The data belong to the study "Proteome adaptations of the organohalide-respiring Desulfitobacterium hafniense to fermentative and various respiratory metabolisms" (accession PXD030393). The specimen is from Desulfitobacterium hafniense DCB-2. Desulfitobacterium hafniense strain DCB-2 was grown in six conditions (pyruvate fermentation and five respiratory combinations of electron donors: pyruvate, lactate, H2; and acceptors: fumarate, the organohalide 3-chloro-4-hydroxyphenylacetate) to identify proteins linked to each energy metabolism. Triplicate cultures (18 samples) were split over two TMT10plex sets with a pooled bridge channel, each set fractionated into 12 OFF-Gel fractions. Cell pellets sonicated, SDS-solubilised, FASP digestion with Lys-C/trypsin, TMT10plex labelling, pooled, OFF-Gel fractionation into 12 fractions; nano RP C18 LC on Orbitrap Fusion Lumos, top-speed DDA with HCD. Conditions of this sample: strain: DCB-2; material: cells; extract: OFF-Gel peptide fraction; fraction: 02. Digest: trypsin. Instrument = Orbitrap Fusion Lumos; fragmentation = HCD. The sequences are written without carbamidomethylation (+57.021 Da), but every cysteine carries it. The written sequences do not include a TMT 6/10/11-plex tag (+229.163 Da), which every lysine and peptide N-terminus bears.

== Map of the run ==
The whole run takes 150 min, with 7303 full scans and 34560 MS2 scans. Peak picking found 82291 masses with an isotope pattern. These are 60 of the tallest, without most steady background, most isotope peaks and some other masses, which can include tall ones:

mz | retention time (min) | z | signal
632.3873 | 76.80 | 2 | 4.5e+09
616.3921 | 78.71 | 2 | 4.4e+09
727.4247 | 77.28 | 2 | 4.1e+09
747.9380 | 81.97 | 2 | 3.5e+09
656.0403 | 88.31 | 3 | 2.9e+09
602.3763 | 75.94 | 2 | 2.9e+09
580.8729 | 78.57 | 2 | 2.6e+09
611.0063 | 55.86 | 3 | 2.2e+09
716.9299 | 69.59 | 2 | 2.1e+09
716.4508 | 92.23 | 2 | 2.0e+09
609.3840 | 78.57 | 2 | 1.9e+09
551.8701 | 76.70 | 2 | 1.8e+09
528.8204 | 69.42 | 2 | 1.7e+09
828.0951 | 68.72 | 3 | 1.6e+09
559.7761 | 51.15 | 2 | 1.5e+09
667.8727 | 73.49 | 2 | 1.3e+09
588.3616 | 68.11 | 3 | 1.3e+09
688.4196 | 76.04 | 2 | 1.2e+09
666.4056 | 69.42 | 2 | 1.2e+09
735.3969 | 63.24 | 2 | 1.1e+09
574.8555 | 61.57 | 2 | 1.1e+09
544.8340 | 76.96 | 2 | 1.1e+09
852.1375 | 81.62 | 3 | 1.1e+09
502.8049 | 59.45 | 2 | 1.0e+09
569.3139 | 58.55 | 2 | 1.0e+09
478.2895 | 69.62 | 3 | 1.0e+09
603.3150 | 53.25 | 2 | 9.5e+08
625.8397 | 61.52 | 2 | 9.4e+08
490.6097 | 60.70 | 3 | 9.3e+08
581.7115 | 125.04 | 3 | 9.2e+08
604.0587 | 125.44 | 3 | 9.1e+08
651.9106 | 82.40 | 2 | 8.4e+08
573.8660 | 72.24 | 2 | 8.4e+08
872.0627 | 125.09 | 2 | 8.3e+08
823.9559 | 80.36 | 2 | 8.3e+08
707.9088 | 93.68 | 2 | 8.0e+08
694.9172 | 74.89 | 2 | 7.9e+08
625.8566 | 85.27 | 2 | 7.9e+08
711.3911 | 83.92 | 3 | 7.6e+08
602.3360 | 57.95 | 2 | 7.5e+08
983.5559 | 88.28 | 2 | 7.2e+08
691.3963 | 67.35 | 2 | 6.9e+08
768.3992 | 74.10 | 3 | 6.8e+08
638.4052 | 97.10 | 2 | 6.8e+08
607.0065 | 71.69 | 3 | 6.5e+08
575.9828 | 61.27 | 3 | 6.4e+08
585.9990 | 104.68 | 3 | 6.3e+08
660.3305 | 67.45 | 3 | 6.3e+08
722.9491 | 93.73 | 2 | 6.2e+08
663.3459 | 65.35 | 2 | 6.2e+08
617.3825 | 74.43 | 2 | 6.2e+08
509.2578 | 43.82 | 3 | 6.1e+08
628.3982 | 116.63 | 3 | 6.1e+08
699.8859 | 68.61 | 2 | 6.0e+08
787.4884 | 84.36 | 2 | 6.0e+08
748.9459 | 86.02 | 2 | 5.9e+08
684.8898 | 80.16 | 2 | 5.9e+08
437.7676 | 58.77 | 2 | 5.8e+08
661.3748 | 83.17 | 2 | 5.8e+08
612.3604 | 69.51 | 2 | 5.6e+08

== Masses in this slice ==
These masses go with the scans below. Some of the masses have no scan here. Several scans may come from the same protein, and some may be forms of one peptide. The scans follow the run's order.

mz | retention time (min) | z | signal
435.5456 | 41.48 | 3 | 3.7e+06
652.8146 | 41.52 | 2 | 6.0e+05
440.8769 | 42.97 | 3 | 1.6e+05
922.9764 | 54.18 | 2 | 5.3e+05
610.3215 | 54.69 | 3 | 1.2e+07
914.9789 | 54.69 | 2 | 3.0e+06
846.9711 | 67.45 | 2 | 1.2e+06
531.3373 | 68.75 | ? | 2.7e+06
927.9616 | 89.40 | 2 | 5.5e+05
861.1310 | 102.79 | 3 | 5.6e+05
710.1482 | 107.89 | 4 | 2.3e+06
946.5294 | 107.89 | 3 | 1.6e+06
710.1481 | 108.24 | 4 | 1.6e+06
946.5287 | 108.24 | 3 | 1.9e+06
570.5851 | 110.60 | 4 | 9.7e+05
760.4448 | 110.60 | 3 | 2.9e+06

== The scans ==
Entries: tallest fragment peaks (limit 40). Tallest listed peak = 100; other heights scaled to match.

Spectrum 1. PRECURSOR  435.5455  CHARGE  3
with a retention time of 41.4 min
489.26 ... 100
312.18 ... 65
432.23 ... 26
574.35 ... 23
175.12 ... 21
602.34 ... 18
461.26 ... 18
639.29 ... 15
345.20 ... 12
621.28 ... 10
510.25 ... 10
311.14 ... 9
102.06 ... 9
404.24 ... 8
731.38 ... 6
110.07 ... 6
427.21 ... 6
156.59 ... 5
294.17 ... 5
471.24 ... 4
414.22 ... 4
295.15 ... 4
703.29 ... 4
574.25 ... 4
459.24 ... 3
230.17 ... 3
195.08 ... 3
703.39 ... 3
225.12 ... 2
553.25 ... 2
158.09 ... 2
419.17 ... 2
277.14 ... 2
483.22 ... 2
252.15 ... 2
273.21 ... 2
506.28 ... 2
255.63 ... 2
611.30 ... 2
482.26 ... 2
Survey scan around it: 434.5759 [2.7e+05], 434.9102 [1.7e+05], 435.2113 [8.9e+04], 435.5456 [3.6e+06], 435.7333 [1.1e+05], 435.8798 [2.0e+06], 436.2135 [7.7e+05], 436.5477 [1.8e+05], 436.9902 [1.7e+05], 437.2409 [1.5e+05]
Matched peaks: 102.06 (immonium E), 110.07 (immonium H), 156.59 (y2(2+)), 158.09 (y1-17), 175.12 (y1), 230.17 (intact tag), 294.17 (y2-18), 295.15 (y2-17), 312.18 (y2), 345.20 (b1), 404.24 (a2), 414.22 (b2-18), 427.21 (y3), 432.23 (b2), 461.26 (a3), 471.24 (b3-18), 489.26 (b3), 510.25 (y4-64), 574.25 (y4), 574.35 (a4), 602.34 (b4), 639.29 (y5-64), 703.29 (y5), 703.39 (a5), 731.38 (b5)
Sequence: DSGIEM(ox)DHR
How sure: confident, 99%
Source protein: FAD-dependent pyridine nucleotide-disulphide oxidoreductase (Dhaf_0860, B8FX37)

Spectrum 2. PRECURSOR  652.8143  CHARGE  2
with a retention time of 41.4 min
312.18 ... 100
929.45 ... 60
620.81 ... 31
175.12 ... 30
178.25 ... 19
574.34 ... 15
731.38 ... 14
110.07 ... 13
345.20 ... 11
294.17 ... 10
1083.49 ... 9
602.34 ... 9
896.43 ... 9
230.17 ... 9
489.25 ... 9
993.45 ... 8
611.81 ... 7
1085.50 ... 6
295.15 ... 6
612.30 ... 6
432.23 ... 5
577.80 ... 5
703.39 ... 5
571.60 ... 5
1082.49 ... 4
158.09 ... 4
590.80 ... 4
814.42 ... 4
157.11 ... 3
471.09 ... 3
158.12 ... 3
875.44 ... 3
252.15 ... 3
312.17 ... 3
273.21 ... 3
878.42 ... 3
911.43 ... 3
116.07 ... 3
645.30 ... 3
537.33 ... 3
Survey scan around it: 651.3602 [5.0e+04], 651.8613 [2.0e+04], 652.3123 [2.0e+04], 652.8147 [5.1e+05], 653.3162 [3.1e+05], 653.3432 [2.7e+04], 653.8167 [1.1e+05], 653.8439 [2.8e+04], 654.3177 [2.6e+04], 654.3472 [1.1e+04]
The same neutral mass as scan 1, at another charge and at about the same time. Shared peaks include scan 1's b1, b2, b3, b4, b5, y1 and y2.
Matched peaks: 110.07 (immonium H), 157.11 (y1-18), 158.09 (y1-17), 175.12 (y1), 230.17 (intact tag), 294.17 (y2-18), 295.15 (y2-17), 312.18 (y2), 345.20 (b1), 432.23 (b2), 489.25 (b3), 574.34 (a4), 602.34 (b4), 620.81 (p-64(2+)), 703.39 (a5), 731.38 (b5), 814.42 (b6-64), 878.42 (b6), 896.43 (y8-64), 929.45 (b7-64), 993.45 (b7)
Sequence: DSGIEM(ox)DHR
How sure: confident, 99%
Source protein: FAD-dependent pyridine nucleotide-disulphide oxidoreductase (Dhaf_0860, B8FX37)

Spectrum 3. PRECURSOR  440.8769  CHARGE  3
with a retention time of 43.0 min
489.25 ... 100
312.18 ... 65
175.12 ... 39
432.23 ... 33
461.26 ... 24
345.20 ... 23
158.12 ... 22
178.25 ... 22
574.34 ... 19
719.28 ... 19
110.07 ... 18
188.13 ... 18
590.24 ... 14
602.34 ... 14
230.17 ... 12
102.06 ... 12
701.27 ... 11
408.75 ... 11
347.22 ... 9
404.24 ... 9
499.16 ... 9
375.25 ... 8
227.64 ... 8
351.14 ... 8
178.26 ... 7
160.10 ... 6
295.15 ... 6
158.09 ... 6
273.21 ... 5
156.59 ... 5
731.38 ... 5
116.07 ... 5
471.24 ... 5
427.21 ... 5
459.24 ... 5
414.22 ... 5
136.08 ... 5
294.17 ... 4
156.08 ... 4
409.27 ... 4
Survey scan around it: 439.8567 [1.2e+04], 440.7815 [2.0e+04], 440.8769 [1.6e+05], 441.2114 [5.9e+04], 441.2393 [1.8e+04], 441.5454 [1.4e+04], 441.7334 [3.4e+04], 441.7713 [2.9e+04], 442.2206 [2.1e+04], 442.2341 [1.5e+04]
Compared with scan 1, the neutral mass is about 15.99 Da heavier. Recurring here: scan 1's b2, b3, b4, b5, y1, y2, y2(2+) and y3. Shifted by that mass: scan 1's y4 to 590.24, y5 to 719.28.
Matched peaks: 102.06 (immonium E), 110.07 (immonium H), 156.59 (y2(2+)), 158.09 (y1-17), 175.12 (y1), 230.17 (intact tag), 294.17 (y2-18), 295.15 (y2-17), 312.18 (y2), 345.20 (b1), 351.14 (y5-18(2+)), 404.24 (a2), 414.22 (b2-18), 427.21 (y3), 432.23 (b2), 461.26 (a3), 471.24 (b3-18), 489.25 (b3), 574.34 (a4), 590.24 (y4), 602.34 (b4), 701.27 (y5-18), 719.28 (y5), 731.38 (b5)
Sequence: DSGIEM(diox)DHR
How sure: fairly confident, 90%
Source protein: FAD-dependent pyridine nucleotide-disulphide oxidoreductase (Dhaf_0860, B8FX37)

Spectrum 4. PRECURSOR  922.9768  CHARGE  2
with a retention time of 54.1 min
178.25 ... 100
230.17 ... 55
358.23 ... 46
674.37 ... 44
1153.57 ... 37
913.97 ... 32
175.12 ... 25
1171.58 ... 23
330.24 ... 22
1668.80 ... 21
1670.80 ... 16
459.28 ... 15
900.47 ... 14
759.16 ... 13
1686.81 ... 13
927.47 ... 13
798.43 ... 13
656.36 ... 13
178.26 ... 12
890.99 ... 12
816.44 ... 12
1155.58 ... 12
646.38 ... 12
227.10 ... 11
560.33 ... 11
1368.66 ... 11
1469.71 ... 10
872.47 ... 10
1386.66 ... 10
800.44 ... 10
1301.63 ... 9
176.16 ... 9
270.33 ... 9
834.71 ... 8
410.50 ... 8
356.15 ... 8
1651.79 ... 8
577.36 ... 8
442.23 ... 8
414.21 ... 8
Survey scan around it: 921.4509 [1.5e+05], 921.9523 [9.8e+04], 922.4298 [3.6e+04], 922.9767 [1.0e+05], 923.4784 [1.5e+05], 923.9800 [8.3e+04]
Matched peaks: none made
Sequence: no reliable match

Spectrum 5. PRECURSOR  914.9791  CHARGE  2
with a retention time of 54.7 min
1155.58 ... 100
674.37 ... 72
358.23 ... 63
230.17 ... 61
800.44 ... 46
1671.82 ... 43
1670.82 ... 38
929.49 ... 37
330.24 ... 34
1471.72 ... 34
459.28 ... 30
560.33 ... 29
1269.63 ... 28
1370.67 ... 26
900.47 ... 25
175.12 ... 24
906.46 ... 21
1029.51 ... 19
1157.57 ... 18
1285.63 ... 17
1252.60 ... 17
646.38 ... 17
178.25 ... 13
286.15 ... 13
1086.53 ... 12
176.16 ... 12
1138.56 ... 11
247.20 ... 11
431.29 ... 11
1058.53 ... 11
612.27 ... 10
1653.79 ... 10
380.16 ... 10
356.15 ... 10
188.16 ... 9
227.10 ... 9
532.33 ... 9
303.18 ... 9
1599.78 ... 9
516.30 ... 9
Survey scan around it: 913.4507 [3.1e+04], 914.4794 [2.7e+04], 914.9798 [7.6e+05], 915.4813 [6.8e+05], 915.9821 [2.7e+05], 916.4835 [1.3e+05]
Matched peaks: 175.12 (y1), 227.10 (internal-PE), 230.17 (intact tag), 286.15 (y2-17), 303.18 (y2), 330.24 (a1), 356.15 (internal-PEE), 358.23 (b1), 431.29 (a2), 459.28 (b2), 532.33 (a3), 560.33 (b3), 612.27 (internal-PEEGAQ), 646.38 (a4), 674.37 (b4), 800.44 (y7), 900.47 (b6), 906.46 (p-17(2+)), 929.49 (y8), 1029.51 (b7), 1058.53 (y9), 1086.53 (b8), 1138.56 (y10-17), 1155.58 (y10), 1157.57 (b9), 1252.60 (y11-17), 1269.63 (y11), 1285.63 (b10), 1370.67 (y12), 1471.72 (y13)
Sequence: QTTNPEEGAQLQQR
How sure: confident, 99%
Source protein: 60 kDa chaperonin (Dhaf_0735, B8FW13)

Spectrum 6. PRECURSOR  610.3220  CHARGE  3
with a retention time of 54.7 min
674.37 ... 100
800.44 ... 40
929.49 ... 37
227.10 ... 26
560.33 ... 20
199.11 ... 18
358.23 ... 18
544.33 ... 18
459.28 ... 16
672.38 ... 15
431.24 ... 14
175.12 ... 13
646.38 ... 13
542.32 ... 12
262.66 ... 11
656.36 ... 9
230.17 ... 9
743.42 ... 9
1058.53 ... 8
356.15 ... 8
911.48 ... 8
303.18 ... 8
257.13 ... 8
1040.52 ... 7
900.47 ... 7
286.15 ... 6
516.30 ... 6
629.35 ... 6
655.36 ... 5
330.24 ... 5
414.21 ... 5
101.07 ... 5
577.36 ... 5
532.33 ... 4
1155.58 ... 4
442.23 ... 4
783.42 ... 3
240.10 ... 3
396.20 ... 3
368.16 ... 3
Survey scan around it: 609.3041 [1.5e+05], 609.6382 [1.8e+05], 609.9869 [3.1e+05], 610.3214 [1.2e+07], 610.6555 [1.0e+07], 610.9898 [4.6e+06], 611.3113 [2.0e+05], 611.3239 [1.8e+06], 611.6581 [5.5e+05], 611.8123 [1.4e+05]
The same neutral mass as scan 5, at another charge and at about the same time. The peaks in common include scan 5's b4, b6, y1, y2, y7, y8, y9 and y10.
Matched peaks: 101.07 (immonium Q), 175.12 (y1), 199.11 (internal-PE-28), 227.10 (internal-PE), 230.17 (intact tag), 257.13 (internal-QQ), 286.15 (y2-17), 303.18 (y2), 330.24 (a1), 356.15 (internal-PEE), 358.23 (b1), 414.21 (y3-17), 431.24 (y3), 459.28 (b2), 532.33 (a3), 542.32 (b3-18), 544.33 (y4), 560.33 (b3), 646.38 (a4), 655.36 (y5-17), 656.36 (b4-18), 672.38 (y5), 674.37 (b4), 743.42 (y6), 783.42 (y7-17), 800.44 (y7), 900.47 (b6), 911.48 (y8-18), 929.49 (y8), 1040.52 (y9-18), 1058.53 (y9), 1155.58 (y10)
Sequence: QTTNPEEGAQLQQR
How sure: confident, 99%
Source protein: 60 kDa chaperonin (Dhaf_0735, B8FW13)

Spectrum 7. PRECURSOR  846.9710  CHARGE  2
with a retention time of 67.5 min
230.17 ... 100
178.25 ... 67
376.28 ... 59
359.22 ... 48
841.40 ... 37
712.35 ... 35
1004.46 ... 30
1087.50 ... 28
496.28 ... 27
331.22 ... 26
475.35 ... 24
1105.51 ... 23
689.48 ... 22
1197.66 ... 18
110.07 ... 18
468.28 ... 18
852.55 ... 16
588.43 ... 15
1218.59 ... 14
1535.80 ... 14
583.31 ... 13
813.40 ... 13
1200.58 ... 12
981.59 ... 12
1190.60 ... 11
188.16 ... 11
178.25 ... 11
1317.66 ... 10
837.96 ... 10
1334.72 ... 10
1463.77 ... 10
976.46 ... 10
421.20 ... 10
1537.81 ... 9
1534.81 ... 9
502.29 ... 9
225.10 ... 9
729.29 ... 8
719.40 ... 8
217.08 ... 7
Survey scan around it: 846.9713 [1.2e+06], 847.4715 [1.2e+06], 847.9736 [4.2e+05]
Matched peaks: 110.07 (immonium H), 217.08 (internal-SE), 225.10 (internal-HS), 230.17 (intact tag), 331.22 (a1), 359.22 (b1), 376.28 (y1), 421.20 (b5(2+)), 468.28 (a2), 475.35 (y2), 496.28 (b2), 583.31 (b3), 588.43 (y3), 689.48 (y4), 712.35 (b4), 813.40 (a5), 837.96 (p-18(2+)), 841.40 (b5), 852.55 (y5), 976.46 (a6), 981.59 (y6), 1004.46 (b6), 1087.50 (b7-18), 1105.51 (b7), 1190.60 (a8), 1197.66 (y8), 1200.58 (b8-18), 1218.59 (b8), 1317.66 (b9), 1334.72 (y9)
Sequence: EHSEEYTLVK
How sure: confident, 99%
Source protein: FAD-dependent pyridine nucleotide-disulphide oxidoreductase (Dhaf_0860, B8FX37)

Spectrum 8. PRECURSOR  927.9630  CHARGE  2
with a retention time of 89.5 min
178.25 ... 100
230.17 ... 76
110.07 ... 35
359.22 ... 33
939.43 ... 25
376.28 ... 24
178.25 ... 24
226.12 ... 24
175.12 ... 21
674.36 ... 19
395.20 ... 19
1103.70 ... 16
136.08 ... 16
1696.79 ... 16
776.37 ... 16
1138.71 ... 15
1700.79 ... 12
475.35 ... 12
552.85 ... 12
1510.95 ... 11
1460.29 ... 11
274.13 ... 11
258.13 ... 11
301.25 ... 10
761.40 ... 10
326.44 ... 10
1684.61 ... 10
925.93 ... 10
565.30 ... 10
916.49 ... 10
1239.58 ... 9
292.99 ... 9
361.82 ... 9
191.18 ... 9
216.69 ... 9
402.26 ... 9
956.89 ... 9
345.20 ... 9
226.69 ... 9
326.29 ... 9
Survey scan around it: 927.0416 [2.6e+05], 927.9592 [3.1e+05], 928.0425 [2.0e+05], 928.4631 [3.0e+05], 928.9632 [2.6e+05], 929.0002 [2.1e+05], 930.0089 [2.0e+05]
Matched peaks: 136.08 (immonium Y), 175.12 (y1), 230.17 (intact tag), 359.22 (b1), 402.26 (a2), 674.36 (y6), 776.37 (b4), 916.49 (y8), 939.43 (b5), 1239.58 (y10)
Sequence: EAWCYIEGSQNLR
How sure: confident, 99%
Source protein: GIY-YIG nuclease family protein (Dhaf_1088, B8FZS4)

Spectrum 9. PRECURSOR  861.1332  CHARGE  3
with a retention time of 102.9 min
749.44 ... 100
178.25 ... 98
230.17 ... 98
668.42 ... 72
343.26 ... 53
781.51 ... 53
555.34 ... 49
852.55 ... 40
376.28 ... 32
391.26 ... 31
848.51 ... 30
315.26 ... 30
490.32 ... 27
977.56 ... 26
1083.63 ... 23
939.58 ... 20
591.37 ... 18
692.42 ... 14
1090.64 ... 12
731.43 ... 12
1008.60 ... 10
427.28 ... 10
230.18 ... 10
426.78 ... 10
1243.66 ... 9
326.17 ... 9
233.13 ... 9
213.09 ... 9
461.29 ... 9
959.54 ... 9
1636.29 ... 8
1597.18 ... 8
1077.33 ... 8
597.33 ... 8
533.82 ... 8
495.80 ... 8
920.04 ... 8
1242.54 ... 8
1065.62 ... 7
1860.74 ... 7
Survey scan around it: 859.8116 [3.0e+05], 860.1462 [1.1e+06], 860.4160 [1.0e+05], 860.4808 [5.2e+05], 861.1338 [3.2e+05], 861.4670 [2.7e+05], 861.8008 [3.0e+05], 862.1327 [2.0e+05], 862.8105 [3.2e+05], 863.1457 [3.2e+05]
Matched peaks: 213.09 (internal-PD), 230.17 (intact tag), 315.26 (a1), 326.17 (internal-PDI), 343.26 (b1), 376.28 (y1), 490.32 (y2), 555.34 (b3), 591.37 (y3), 597.33 (internal-PDIIAS), 668.42 (b4), 692.42 (y4), 731.43 (y5-18), 749.44 (y5), 781.51 (b5), 848.51 (y6), 852.55 (b6), 939.58 (b7), 959.54 (y7-18), 977.56 (y7), 1008.60 (b8-18), 1065.62 (b9-18), 1083.63 (b9), 1090.64 (y8), 1243.66 (b10)
Sequence: IPDIIASSGCTM(ox)IEVGTTNK
How sure: confident, 99%
Source protein: L-seryl-tRNA(Sec) selenium transferase (selA, B8FUK2)

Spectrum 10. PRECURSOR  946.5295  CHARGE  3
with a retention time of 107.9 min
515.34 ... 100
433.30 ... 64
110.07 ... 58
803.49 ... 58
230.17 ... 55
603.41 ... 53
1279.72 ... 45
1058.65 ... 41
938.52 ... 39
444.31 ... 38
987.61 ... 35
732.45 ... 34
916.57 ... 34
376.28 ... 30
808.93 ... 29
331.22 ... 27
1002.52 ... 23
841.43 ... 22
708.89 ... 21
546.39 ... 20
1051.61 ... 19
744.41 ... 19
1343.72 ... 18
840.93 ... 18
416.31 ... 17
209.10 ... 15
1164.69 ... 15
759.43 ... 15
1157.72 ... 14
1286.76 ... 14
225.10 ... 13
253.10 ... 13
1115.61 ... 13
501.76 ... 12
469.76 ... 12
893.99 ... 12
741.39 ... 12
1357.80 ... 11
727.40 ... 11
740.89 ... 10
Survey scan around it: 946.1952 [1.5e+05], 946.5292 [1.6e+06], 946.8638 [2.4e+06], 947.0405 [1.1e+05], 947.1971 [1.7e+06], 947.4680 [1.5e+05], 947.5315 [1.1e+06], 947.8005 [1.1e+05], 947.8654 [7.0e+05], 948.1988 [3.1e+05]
Matched peaks: 110.07 (immonium H), 209.10 (internal-HA), 225.10 (internal-DH-28), 230.17 (intact tag), 253.10 (internal-DH), 331.22 (b1), 376.28 (y1), 416.31 (a2), 433.30 (y2), 444.31 (b2), 515.34 (b3), 546.39 (y3), 603.41 (y4), 732.45 (y5), 740.89 (b11(2+)), 741.39 (b11(2+) iso1), 759.43 (b5), 803.49 (y6), 840.93 (b13(2+)), 841.43 (b13(2+) iso1), 916.57 (y7), 938.52 (b7-64), 987.61 (y8), 1002.52 (b7), 1051.61 (b8-64), 1058.65 (y9), 1115.61 (b8), 1157.72 (y10), 1164.69 (b9-64), 1279.72 (b10-64), 1286.76 (y11), 1343.72 (b10), 1357.80 (y12)
Sequence: TIAPM(ox)NEILDHAEVAALAEGIGK
How sure: confident, 99%
Source protein: L-seryl-tRNA(Sec) selenium transferase (selA, B8FUK2)

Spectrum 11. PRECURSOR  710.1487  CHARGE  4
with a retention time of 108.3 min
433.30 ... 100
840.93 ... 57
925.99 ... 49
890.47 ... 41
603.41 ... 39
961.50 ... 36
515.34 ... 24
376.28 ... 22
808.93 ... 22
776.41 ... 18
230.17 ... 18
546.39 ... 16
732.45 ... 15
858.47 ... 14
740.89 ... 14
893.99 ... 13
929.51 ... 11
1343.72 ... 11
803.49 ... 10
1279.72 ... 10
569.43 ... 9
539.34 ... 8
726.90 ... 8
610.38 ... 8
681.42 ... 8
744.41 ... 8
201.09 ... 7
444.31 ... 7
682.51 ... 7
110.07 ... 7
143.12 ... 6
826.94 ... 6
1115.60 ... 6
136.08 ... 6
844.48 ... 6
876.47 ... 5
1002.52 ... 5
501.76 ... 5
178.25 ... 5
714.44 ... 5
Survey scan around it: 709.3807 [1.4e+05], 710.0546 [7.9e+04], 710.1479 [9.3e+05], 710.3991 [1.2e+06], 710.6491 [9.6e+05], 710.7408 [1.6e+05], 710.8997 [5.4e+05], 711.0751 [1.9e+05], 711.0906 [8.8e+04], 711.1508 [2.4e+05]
The same neutral mass as scan 10, at another charge and at about the same time. The peaks in common include that scan's b11(2+), b13(2+), y1, y2, y3, y4, y5 and y6.
Matched peaks: 110.07 (immonium H), 201.09 (internal-AE), 230.17 (intact tag), 376.28 (y1), 433.30 (y2), 444.31 (b2), 515.34 (b3), 546.39 (y3), 603.41 (y4), 714.44 (y5-18), 732.45 (y5), 740.89 (b11(2+)), 776.41 (b12(2+)), 803.49 (y6), 840.93 (b13(2+)), 890.47 (b14(2+)), 925.99 (b15(2+)), 961.50 (b16(2+)), 1002.52 (b7), 1115.60 (b8), 1279.72 (b10-64), 1343.72 (b10)
Sequence: TIAPM(ox)NEILDHAEVAALAEGIGK
How sure: confident, 99%
Source protein: L-seryl-tRNA(Sec) selenium transferase (selA, B8FUK2)

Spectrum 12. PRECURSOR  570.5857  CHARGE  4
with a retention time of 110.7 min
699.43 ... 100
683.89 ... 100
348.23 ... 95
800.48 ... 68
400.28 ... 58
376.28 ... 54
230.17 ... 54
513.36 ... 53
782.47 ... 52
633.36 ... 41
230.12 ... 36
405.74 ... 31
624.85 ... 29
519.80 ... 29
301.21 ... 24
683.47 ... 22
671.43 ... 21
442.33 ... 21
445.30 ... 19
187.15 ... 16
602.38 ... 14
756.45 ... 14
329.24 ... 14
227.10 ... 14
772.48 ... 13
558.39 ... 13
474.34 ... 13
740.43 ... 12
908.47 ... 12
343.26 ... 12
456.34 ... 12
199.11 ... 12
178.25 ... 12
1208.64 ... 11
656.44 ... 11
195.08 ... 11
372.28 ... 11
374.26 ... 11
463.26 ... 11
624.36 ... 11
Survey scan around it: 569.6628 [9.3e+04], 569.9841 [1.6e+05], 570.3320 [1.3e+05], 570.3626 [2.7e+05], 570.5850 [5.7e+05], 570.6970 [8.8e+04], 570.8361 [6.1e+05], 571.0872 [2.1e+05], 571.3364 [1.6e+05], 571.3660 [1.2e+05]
Matched peaks: 230.12 (internal-TQ), 230.17 (intact tag), 301.21 (b1), 348.23 (y3(2+)), 372.28 (a2), 376.28 (y1), 400.28 (b2), 405.74 (y4(2+)), 463.26 (y5(2+)), 513.36 (b3), 519.80 (y6(2+)), 624.36 (y8-18(2+)), 624.85 (y8-17(2+)), 633.36 (y8(2+)), 671.43 (a5), 683.89 (y9(2+)), 699.43 (b5), 740.43 (y10(2+)), 772.48 (a6), 782.47 (b6-18), 800.48 (b6), 908.47 (y5-17)
Sequence: AVLGETITQVIDDYRK
How sure: confident, 99%
Source protein: L-seryl-tRNA(Sec) selenium transferase (selA, B8FUK2)

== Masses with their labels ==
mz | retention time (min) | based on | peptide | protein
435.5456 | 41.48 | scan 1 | DSGIEM(ox)DHR | FAD-dependent pyridine nucleotide-disulphide oxidoreductase (B8FX37)
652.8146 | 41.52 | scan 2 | DSGIEM(ox)DHR | FAD-dependent pyridine nucleotide-disulphide oxidoreductase (B8FX37)
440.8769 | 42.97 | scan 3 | DSGIEM(diox)DHR | FAD-dependent pyridine nucleotide-disulphide oxidoreductase (B8FX37)
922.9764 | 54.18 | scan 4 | unknown | -
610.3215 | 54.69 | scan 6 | QTTNPEEGAQLQQR | 60 kDa chaperonin (B8FW13)
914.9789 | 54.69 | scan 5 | QTTNPEEGAQLQQR | 60 kDa chaperonin (B8FW13)
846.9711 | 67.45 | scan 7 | EHSEEYTLVK | FAD-dependent pyridine nucleotide-disulphide oxidoreductase (B8FX37)
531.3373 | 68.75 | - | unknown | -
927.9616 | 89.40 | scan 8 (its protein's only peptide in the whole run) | EAWCYIEGSQNLR | GIY-YIG nuclease family protein (B8FZS4) (rests on one peptide)
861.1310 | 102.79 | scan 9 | IPDIIASSGCTM(ox)IEVGTTNK | selA
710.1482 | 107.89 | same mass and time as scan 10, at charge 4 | TIAPM(ox)NEILDHAEVAALAEGIGK | selA
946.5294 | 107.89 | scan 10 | TIAPM(ox)NEILDHAEVAALAEGIGK | selA
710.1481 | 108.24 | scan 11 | TIAPM(ox)NEILDHAEVAALAEGIGK | selA
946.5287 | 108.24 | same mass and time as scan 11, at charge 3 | TIAPM(ox)NEILDHAEVAALAEGIGK | selA
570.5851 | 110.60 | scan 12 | AVLGETITQVIDDYRK | selA
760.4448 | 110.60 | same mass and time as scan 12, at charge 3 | AVLGETITQVIDDYRK | selA

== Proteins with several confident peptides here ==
- Scans 1, 2, 3 and 7: 2 peptides of FAD-dependent pyridine nucleotide-disulphide oxidoreductase (Dhaf_0860, B8FX37). These scans cover residues 250-258 and 348-357 of its 403 residues.
- Scans 9, 10, 11 and 12: 3 peptides of L-seryl-tRNA(Sec) selenium transferase (selA, B8FUK2). These scans cover residues 13-51 and 197-216 of its 476 residues.